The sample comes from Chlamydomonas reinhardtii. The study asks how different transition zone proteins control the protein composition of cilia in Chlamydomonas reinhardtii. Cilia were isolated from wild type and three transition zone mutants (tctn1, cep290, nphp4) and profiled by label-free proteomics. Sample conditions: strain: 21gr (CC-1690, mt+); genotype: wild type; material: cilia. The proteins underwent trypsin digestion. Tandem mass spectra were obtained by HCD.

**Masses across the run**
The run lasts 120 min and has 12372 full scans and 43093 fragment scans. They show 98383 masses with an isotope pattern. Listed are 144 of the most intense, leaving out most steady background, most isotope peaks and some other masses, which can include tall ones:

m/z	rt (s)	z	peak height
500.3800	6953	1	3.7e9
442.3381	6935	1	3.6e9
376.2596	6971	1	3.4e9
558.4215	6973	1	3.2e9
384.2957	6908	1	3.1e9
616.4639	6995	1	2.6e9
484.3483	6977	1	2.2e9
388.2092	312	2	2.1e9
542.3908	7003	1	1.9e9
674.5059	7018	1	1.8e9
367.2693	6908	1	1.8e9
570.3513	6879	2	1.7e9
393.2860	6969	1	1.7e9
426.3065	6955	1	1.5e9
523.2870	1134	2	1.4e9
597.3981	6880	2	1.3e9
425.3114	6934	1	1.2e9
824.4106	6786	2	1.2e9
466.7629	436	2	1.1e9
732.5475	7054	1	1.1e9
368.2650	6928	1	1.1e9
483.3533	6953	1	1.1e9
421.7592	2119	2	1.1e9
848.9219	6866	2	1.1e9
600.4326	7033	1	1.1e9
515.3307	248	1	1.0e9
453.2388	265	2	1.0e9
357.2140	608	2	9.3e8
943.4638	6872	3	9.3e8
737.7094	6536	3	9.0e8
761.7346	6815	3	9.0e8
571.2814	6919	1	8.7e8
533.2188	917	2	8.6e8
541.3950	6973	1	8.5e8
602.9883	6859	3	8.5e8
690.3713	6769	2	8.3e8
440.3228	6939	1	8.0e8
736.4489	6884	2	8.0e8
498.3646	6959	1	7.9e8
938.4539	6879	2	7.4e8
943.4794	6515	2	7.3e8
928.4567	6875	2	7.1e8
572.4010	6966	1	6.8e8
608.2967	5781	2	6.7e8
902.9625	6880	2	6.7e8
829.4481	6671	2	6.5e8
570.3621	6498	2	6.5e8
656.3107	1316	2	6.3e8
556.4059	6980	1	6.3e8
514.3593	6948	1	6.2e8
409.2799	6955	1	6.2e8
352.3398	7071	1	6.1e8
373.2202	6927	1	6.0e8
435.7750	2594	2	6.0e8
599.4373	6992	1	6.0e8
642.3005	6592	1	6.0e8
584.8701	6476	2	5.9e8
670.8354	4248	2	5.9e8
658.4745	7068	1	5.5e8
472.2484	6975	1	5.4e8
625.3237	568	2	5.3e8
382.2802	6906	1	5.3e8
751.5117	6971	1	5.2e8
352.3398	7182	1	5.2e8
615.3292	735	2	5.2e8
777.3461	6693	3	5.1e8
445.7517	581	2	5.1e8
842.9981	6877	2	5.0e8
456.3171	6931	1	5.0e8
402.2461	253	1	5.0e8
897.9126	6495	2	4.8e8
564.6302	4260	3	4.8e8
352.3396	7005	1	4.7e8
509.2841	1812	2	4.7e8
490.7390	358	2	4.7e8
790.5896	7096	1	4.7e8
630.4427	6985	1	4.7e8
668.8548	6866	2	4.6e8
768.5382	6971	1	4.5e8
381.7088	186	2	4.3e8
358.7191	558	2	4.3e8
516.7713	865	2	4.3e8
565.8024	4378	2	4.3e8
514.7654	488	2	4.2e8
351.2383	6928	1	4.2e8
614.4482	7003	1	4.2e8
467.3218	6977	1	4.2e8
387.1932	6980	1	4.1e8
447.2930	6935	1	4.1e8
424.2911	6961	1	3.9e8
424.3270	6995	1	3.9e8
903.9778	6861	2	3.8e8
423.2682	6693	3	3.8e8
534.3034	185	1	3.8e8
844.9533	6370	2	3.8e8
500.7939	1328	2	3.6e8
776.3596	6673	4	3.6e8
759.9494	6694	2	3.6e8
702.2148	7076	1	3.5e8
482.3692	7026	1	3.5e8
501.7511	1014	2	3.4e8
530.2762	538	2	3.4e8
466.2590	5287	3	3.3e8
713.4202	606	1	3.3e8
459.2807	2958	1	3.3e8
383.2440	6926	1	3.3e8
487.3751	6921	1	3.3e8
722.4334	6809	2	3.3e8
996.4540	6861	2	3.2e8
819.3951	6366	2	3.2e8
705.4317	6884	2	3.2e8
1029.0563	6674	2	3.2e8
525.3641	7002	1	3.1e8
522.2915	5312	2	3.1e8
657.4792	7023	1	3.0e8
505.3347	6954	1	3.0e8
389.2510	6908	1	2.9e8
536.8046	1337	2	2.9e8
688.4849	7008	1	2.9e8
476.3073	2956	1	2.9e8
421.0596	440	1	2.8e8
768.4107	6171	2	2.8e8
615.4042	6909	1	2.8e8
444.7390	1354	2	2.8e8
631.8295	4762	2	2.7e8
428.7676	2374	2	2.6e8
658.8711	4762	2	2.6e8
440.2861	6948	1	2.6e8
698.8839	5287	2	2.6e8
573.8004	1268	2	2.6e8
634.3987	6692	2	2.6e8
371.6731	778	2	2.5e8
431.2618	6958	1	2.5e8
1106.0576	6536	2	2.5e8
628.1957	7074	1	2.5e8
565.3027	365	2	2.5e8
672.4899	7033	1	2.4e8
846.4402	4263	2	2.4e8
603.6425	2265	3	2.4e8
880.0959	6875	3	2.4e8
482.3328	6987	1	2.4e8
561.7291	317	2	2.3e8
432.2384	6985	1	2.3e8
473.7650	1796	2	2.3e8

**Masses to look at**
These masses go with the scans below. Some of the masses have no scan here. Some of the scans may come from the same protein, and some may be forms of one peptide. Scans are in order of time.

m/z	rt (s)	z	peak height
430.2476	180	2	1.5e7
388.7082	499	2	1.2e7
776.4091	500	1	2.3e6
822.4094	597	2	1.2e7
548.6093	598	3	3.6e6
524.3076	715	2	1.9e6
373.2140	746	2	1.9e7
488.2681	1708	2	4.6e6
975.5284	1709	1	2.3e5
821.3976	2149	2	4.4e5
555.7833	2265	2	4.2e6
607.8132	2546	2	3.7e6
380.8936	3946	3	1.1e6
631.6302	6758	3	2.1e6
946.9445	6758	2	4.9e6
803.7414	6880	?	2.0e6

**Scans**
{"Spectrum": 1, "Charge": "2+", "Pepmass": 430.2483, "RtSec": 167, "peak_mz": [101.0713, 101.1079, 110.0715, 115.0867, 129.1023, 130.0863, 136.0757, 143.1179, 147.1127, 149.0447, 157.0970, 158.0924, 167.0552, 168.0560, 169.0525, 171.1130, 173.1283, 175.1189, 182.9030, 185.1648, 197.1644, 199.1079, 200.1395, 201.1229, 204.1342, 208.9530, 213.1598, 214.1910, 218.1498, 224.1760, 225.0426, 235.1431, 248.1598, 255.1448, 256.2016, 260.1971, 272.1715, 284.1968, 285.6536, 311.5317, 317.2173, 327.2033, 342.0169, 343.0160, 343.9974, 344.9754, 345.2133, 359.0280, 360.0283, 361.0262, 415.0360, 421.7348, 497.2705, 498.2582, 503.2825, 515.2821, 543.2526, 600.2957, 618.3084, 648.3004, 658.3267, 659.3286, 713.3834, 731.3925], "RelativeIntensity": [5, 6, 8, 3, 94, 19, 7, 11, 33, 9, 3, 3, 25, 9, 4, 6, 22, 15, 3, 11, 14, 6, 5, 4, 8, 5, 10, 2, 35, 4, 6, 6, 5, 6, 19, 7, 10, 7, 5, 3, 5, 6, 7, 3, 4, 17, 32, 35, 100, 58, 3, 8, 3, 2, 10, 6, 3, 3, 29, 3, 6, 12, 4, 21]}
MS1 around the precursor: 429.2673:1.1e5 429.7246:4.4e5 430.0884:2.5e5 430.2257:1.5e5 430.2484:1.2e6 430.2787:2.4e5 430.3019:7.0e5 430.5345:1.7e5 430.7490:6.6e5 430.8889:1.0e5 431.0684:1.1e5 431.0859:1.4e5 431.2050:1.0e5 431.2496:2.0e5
Shortlist:
1. KIDASPTK [99%]
Source protein: SAM domain-containing protein (CHLRE_16g687966v5, A0A2K3CW66)
Fragment matches:
101.1079	a1
129.1023	y1-H2O
130.0863	y1-NH3
147.1127	y1
214.1910	a2
224.1760	b2-H2O
248.1598	y2
327.2033	y3-H2O
345.2133	y3
421.7348	precursor-NH3(2+)
497.2705	b5-H2O
498.2582	b5-NH3
503.2825	y5
515.2821	b5
600.2957	y6-H2O
618.3084	y6
713.3834	b7
731.3925	y7

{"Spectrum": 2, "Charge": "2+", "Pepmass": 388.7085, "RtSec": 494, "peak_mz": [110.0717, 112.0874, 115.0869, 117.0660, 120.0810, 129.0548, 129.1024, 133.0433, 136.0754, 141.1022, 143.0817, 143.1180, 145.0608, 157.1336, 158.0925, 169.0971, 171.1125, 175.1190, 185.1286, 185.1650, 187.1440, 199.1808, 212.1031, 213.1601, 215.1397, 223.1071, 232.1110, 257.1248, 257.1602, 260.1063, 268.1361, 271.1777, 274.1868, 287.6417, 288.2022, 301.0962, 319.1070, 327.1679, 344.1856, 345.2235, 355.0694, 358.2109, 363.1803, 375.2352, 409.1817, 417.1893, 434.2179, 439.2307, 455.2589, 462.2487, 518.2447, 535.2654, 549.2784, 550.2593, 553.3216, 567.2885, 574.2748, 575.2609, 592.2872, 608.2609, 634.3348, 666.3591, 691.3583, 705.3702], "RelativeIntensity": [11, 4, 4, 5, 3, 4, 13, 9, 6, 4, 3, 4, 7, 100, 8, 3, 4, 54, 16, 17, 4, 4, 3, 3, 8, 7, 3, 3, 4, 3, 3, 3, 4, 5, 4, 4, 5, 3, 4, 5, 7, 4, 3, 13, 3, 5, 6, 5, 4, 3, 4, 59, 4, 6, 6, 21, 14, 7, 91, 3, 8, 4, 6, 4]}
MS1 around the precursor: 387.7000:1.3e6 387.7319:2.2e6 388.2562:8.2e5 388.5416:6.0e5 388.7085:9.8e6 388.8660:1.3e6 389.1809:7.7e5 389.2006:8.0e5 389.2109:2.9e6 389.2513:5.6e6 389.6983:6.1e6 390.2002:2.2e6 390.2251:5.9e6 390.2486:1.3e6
Shortlist:
1. ALGTC(cam)VR [99%]
Source protein: SAM domain-containing protein (CHLRE_16g687966v5, A0A2K3CW66)
Fragment matches:
112.0874	immonium R-NH3
133.0433	immonium C(cam)
143.1180	internal-LG-CO
157.1336	a2
158.0925	y1-NH3
171.1125	internal-LG
175.1190	y1
185.1286	b2
232.1110	internal-C(cam)V-CO
257.1602	y2-NH3
260.1063	internal-C(cam)V
268.1361	y4(2+)
274.1868	y2
287.6417	y5-H2O(2+)
301.0962	internal-GTC(cam)-H2O
319.1070	internal-GTC(cam)
344.1856	y6-H2O(2+)
417.1893	y3-NH3
434.2179	y3
535.2654	y4
574.2748	y5-H2O
575.2609	y5-NH3
592.2872	y5
705.3702	y6

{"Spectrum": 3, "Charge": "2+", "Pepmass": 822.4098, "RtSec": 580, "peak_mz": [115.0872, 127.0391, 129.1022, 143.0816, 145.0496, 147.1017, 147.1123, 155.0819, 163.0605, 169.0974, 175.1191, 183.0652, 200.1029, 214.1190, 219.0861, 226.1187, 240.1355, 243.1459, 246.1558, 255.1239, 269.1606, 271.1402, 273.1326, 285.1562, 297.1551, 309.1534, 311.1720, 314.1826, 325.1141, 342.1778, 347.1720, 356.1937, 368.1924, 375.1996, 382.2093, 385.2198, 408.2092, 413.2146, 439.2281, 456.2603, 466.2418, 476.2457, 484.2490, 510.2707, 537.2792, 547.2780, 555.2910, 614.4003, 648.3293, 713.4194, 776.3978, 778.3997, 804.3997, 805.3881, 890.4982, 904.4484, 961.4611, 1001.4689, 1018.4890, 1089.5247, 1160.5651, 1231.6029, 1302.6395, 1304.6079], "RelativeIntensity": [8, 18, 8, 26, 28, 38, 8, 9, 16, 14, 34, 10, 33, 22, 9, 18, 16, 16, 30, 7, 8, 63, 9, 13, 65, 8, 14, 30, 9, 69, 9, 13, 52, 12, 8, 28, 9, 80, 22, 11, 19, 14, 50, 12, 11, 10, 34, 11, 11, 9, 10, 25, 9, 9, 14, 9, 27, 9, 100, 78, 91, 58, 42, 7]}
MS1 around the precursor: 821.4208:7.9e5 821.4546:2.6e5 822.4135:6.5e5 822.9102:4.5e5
Shortlist:
1. AAAGAAAAAGGQQTATEAR [99%]
Source protein: SAM domain-containing protein (CHLRE_16g687966v5, A0A2K3CW66)
Fragment matches:
115.0872	a2
143.0816	b2
175.1191	y1
200.1029	internal-AAG
214.1190	b3
243.1459	a4
246.1558	y2
271.1402	b4
285.1562	internal-AAAA
314.1826	a5
342.1778	b5
375.1996	y3
385.2198	a6
413.2146	b6
466.2418	b7-H2O
476.2457	y4
484.2490	b7
537.2792	b8-H2O
547.2780	y5
555.2910	b8
648.3293	y6
776.3978	y7
904.4484	y8
961.4611	y9
1001.4689	y10-NH3
1018.4890	y10
1089.5247	y11
1160.5651	y12
1231.6029	y13
1302.6395	y14

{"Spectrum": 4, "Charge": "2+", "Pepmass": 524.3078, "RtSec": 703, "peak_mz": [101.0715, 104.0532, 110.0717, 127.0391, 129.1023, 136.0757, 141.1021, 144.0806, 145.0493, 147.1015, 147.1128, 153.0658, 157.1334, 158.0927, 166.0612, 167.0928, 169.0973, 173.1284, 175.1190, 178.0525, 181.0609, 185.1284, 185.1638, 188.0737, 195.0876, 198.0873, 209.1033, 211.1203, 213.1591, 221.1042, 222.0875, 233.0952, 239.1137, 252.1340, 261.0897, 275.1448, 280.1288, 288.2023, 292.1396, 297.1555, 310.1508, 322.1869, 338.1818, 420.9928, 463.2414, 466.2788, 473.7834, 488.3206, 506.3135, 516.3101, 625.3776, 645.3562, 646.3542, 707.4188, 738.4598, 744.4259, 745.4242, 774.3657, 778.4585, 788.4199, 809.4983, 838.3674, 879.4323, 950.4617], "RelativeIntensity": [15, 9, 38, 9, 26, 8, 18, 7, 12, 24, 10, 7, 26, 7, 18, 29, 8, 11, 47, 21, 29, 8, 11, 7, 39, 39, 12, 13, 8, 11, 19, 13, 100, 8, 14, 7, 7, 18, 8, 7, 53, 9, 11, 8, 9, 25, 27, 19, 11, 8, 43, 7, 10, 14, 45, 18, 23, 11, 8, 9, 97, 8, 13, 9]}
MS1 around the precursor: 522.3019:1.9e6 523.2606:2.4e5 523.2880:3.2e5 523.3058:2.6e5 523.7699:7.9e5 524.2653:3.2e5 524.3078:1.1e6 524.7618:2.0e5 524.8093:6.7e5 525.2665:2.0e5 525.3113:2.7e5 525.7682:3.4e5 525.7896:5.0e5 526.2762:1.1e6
Shortlist:
1. THALHSLLR [99%]
Source protein: SAM domain-containing protein (CHLRE_16g687966v5, A0A2K3CW66)
Fragment matches:
110.0717	immonium H
157.1334	internal-AL-CO
158.0927	y1-NH3
175.1190	y1
185.1284	internal-AL
209.1033	internal-HA
211.1203	a2
221.1042	b2-H2O
239.1137	b2
288.2023	y2
292.1396	b3-H2O
310.1508	b3
322.1869	internal-HAL
338.1818	internal-LHS
473.7834	y8(2+)
488.3206	y4
625.3776	y5
738.4598	y6
809.4983	y7

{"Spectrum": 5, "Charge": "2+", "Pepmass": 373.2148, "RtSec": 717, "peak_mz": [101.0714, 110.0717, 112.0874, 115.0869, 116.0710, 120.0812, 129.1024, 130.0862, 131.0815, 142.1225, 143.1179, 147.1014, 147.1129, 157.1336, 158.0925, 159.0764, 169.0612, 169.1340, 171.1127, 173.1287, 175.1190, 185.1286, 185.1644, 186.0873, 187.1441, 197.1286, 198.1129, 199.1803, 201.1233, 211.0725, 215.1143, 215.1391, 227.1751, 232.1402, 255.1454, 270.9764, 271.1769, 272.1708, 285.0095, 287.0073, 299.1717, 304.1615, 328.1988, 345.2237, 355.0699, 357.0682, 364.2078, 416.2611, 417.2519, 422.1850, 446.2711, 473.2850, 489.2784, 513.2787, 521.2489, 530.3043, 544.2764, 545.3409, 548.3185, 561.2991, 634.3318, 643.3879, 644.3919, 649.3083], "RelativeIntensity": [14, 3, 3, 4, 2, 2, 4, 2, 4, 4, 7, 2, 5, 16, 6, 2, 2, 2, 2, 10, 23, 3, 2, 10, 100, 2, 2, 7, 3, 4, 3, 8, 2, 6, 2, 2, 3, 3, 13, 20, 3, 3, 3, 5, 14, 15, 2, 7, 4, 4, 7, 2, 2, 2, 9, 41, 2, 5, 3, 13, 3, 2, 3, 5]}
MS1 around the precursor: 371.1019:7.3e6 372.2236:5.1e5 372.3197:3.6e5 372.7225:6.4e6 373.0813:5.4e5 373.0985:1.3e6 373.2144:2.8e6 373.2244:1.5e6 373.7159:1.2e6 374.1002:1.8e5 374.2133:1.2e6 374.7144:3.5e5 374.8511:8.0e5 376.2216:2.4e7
Shortlist:
1. IESALGR [35%]
2. TGELLGR [30%]
The fragments do not clearly separate these candidates.
Fragment matches, assuming the first:
112.0874	immonium R-NH3
158.0925	y1-NH3
175.1190	y1
215.1143	y2-NH3
215.1391	a2
232.1402	y2
328.1988	y3-NH3
345.2237	y3
364.2078	precursor-H2O(2+)
416.2611	y4

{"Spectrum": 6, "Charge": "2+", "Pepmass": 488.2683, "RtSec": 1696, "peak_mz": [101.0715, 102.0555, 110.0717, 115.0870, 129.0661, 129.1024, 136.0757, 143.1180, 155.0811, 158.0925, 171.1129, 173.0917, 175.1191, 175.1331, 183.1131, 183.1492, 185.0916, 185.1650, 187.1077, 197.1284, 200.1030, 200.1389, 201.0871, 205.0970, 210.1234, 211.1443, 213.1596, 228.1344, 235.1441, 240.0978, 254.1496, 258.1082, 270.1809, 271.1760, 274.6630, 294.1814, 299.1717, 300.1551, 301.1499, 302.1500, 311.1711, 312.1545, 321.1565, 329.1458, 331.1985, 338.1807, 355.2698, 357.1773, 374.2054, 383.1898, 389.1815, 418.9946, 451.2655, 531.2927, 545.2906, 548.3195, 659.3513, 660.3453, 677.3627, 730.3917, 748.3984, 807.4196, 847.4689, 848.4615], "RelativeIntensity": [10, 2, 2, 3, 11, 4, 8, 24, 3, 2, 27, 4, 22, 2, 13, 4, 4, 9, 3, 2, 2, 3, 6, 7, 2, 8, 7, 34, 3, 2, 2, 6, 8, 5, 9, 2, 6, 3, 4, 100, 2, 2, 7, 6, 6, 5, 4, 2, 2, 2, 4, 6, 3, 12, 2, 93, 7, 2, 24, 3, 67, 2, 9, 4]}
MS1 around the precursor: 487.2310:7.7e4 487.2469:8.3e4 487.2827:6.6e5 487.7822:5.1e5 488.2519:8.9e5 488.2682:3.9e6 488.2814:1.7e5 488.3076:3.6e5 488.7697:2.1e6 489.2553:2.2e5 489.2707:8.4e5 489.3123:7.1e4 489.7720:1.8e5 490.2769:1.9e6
Shortlist:
1. GAVAEPLYR [99%]
Source protein: SAM domain-containing protein (CHLRE_16g687966v5, A0A2K3CW66)
Fragment matches:
101.0715	a2
102.0555	immonium E
129.0661	b2
136.0757	immonium Y
143.1180	internal-AV-CO
158.0925	y1-NH3
171.1129	internal-AV
173.0917	internal-AE-CO
175.1191	y1
183.1492	internal-PL-CO
200.1389	a3
201.0871	internal-AE
210.1234	b3-H2O
211.1443	internal-PL
228.1344	b3
271.1760	a4
274.6630	y4(2+)
299.1717	b4
300.1551	internal-VAE
321.1565	y2-NH3
338.1807	y2
374.2054	internal-PLY
451.2655	y3
531.2927	y4-NH3
548.3195	y4
659.3513	y5-H2O
677.3627	y5
730.3917	y6-H2O
748.3984	y6
847.4689	y7

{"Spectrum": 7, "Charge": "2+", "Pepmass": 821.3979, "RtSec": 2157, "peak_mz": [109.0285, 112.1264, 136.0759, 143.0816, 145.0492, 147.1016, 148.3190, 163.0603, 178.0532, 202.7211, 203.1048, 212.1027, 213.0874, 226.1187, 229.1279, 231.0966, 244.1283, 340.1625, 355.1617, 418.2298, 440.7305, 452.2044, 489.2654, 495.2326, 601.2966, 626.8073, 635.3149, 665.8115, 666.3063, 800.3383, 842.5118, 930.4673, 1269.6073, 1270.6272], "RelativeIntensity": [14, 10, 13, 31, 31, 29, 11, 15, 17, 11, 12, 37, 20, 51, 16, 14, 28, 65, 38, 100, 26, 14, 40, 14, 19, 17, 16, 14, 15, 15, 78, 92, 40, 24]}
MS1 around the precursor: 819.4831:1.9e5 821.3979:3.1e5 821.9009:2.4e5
Shortlist:
1. AATEPNQPGTWAPSSK [90%]
Source protein: Phospholipid scramblase (CHLRE_03g186350v5, A0A2K3DY16)
Fragment matches:
143.0816	b2
212.1027	internal-PN
213.0874	internal-TE-H2O
226.1187	b3-H2O
231.0966	internal-TE
244.1283	b3
340.1625	internal-PNQ
355.1617	b4-H2O
418.2298	y4
489.2654	y5
626.8073	y12-NH3(2+)
635.3149	y12(2+)
930.4673	y9

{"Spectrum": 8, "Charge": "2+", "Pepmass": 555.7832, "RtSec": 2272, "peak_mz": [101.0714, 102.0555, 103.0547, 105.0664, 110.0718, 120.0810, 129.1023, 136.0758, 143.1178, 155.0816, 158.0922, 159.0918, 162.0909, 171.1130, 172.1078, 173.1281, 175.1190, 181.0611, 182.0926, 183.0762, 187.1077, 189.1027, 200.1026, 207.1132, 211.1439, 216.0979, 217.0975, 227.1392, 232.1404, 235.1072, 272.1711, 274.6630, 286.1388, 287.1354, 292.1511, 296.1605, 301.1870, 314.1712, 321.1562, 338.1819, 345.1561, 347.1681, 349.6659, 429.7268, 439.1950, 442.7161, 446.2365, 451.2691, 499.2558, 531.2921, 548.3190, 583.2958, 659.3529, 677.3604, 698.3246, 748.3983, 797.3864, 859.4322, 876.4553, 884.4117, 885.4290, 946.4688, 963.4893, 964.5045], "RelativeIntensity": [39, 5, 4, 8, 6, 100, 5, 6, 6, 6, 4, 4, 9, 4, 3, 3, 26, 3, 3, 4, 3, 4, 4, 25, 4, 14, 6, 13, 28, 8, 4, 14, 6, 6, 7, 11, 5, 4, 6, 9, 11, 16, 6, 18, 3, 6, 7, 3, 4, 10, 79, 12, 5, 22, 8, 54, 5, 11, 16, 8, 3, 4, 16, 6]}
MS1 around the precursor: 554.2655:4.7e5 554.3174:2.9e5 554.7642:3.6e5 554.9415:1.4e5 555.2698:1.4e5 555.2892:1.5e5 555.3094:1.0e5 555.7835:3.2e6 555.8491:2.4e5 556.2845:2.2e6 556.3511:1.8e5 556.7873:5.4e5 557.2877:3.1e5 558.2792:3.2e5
Shortlist:
1. FSQAEPLYR [99%]
Source protein: SAM domain-containing protein (CHLRE_16g687966v5, A0A2K3CW66)
Fragment matches:
101.0714	immonium Q
102.0555	immonium E
120.0810	immonium F
136.0758	immonium Y
158.0922	y1-NH3
172.1078	internal-QA-CO
175.1190	y1
200.1026	internal-QA
207.1132	a2
211.1439	internal-PL
216.0979	internal-SQ
217.0975	b2-H2O
235.1072	b2
274.6630	y4(2+)
287.1354	internal-SQA
321.1562	y2-NH3
338.1819	y2
345.1561	b3-H2O
429.7268	y7-H2O(2+)
451.2691	y3
531.2921	y4-NH3
548.3190	y4
659.3529	y5-H2O
677.3604	y5
748.3983	y6
859.4322	y7-NH3
876.4553	y7
946.4688	y8-NH3
963.4893	y8

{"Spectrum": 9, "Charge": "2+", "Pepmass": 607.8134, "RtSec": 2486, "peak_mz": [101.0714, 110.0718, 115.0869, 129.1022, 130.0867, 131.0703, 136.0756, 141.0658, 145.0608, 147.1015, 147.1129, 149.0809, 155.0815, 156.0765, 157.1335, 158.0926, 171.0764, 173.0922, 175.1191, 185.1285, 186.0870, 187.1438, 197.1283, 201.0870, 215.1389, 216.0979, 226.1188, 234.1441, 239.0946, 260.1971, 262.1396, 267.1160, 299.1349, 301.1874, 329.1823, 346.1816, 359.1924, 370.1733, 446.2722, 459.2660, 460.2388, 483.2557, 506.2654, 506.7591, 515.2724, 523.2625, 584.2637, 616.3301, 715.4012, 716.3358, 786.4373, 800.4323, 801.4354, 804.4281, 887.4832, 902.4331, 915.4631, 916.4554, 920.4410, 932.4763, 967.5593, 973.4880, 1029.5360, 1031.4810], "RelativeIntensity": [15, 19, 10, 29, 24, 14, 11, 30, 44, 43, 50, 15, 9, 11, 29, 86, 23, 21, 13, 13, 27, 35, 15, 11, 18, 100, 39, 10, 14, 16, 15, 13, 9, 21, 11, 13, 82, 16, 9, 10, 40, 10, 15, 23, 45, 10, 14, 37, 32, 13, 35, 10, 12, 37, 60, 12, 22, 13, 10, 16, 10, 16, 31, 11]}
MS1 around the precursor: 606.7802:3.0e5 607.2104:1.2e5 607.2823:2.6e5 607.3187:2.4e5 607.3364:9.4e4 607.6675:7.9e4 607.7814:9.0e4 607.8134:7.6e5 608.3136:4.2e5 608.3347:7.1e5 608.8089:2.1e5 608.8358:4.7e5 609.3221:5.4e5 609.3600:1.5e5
Shortlist:
1. NAPQTQEWLK [99%]
Source protein: SAM domain-containing protein (CHLRE_16g687966v5, A0A2K3CW66)
Fragment matches:
101.0714	immonium Q
129.1022	y1-H2O
130.0867	y1-NH3
147.1129	y1
158.0926	a2
186.0870	b2
260.1971	y2
446.2722	y3
506.2654	y8-H2O(2+)
506.7591	y8-NH3(2+)
515.2724	y8(2+)
584.2637	internal-PQTQE
804.4281	y6
915.4631	y7-NH3
932.4763	y7
1029.5360	y8

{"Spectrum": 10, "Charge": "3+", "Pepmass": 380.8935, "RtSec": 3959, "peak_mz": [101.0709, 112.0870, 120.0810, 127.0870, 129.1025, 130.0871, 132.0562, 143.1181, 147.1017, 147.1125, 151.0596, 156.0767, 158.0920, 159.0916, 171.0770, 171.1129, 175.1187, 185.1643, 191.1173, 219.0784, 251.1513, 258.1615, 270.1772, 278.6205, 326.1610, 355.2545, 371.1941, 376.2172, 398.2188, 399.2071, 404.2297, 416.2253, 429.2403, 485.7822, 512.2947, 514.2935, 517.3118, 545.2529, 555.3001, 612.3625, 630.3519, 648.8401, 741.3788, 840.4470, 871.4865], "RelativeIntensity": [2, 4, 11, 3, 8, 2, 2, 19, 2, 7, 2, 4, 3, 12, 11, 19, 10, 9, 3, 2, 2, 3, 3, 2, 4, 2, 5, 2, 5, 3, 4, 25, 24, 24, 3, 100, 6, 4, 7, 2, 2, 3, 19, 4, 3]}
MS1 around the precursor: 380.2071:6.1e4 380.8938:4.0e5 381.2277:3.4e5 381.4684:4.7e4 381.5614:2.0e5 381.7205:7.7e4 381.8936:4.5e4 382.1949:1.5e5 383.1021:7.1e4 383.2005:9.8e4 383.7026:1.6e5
Shortlist:
1. LGLVWRPSGR [95%]
Source protein: SAM domain-containing protein (CHLRE_16g687966v5, A0A2K3CW66)
Fragment matches:
112.0870	immonium R-NH3
143.1181	a2
158.0920	y1-NH3
159.0916	immonium W
171.1129	b2
175.1187	y1
371.1941	y6-NH3(2+)
398.2188	y4-H2O
416.2253	y4
429.2403	y7(2+)
485.7822	y8(2+)
514.2935	y9(2+)
555.3001	y5-NH3
741.3788	y6-NH3
840.4470	y7-NH3

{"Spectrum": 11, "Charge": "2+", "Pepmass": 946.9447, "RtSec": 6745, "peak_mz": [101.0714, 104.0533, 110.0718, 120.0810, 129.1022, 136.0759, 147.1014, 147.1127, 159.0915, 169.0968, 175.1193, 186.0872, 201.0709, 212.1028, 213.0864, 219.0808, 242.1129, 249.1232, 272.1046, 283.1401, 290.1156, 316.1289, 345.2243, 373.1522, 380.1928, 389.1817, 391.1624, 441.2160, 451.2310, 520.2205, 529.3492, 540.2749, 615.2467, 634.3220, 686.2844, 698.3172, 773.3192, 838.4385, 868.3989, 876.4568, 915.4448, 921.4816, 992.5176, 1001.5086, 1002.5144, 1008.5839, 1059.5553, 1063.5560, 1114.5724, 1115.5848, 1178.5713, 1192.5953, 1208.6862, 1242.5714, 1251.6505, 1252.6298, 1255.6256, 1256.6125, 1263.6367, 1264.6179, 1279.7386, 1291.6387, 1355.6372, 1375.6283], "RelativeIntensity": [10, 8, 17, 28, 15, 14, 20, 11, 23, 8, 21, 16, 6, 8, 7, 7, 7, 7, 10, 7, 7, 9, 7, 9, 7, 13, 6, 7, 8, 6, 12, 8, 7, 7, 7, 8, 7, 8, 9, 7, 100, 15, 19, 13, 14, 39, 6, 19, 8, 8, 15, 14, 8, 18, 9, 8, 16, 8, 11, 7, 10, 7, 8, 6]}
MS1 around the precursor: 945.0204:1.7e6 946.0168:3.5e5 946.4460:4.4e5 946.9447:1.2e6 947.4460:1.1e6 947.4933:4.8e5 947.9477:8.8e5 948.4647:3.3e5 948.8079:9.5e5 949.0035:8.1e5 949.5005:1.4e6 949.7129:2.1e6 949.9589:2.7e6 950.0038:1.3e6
Shortlist:
1. GQWEEAEAAYNDAIGLR [99%]
Source protein: SAM domain-containing protein (CHLRE_16g687966v5, A0A2K3CW66)
Fragment matches:
101.0714	immonium Q
136.0759	immonium Y
159.0915	immonium W
175.1193	y1
186.0872	b2
345.2243	y3
529.3492	y5
921.4816	y8
992.5176	y9
1063.5560	y10
1192.5953	y11
1263.6367	y12

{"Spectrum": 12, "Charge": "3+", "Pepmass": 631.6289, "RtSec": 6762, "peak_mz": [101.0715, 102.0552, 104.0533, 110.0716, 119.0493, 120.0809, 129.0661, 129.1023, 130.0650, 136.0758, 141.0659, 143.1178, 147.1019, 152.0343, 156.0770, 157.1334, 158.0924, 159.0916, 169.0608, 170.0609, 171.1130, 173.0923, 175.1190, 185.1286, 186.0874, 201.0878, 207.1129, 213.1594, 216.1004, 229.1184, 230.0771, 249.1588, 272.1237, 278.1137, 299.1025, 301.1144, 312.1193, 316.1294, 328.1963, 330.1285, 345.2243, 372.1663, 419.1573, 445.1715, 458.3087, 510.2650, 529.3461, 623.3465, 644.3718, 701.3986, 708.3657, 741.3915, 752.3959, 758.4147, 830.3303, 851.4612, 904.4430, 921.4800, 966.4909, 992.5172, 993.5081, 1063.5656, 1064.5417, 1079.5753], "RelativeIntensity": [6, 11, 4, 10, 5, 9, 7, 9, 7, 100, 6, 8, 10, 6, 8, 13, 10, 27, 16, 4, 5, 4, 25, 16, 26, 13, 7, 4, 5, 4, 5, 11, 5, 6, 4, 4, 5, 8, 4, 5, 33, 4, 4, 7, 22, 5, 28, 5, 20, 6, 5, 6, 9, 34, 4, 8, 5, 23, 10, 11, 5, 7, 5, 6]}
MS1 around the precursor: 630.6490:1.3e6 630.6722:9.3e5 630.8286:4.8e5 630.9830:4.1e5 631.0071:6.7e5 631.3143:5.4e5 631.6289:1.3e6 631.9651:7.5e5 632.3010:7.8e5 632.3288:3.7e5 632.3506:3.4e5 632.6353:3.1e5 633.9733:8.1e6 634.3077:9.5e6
Same neutral mass as scan 11, in a different charge state and at about the same time. Shared peaks include that scan's b2, y1, y3, y5, y8 and y9.
Shortlist:
1. GQWEEAEAAYNDAIGLR [99%]
Source protein: SAM domain-containing protein (CHLRE_16g687966v5, A0A2K3CW66)
Fragment matches:
101.0715	immonium Q
102.0552	immonium E
136.0758	immonium Y
143.1178	internal-IG-CO
157.1334	internal-AI-CO
158.0924	a2
159.0916	immonium W
169.0608	b2-NH3
171.1130	internal-IG
173.0923	internal-EA-CO
175.1190	y1
185.1286	internal-AI
186.0874	b2
201.0878	internal-EA
230.0771	internal-ND
272.1237	internal-AEA
278.1137	internal-YN
301.1144	internal-NDA
312.1193	internal-EEA-H2O
316.1294	internal-WE
328.1963	y3-NH3
330.1285	internal-EEA
345.2243	y3
372.1663	b3
445.1715	internal-WEE
458.3087	y4
529.3461	y5
644.3718	y6
741.3915	y7-NH3
758.4147	y7
830.3303	b7
921.4800	y8
992.5172	y9

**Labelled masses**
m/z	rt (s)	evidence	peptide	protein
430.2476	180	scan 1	KIDASPTK	SAM domain-containing protein (A0A2K3CW66)
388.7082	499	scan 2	ALGTC(cam)VR	SAM domain-containing protein (A0A2K3CW66)
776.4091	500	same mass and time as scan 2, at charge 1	ALGTC(cam)VR	SAM domain-containing protein (A0A2K3CW66)
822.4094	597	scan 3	AAAGAAAAAGGQQTATEAR	SAM domain-containing protein (A0A2K3CW66)
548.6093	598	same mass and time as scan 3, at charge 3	AAAGAAAAAGGQQTATEAR	SAM domain-containing protein (A0A2K3CW66)
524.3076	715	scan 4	THALHSLLR	SAM domain-containing protein (A0A2K3CW66)
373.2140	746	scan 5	IESALGR (only a guess)	-
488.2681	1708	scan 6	GAVAEPLYR	SAM domain-containing protein (A0A2K3CW66)
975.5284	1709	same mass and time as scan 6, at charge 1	GAVAEPLYR	SAM domain-containing protein (A0A2K3CW66)
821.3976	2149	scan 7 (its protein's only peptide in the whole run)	AATEPNQPGTWAPSSK	Phospholipid scramblase (A0A2K3DY16) (rests on one peptide)
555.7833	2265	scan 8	FSQAEPLYR	SAM domain-containing protein (A0A2K3CW66)
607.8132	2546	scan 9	NAPQTQEWLK	SAM domain-containing protein (A0A2K3CW66)
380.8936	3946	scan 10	LGLVWRPSGR	SAM domain-containing protein (A0A2K3CW66)
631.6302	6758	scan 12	GQWEEAEAAYNDAIGLR	SAM domain-containing protein (A0A2K3CW66)
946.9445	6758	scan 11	GQWEEAEAAYNDAIGLR	SAM domain-containing protein (A0A2K3CW66)
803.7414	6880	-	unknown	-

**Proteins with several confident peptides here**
- Scans 1, 2, 3, 4, 6, 8, 9, 10, 11 and 12: 9 peptides of SAM domain-containing protein (CHLRE_16g687966v5, A0A2K3CW66). These scans cover residues 873-910, 996-1003, 1122-1138, 1166-1174, 1208-1216 and 1272-1288 of its 1307 residues.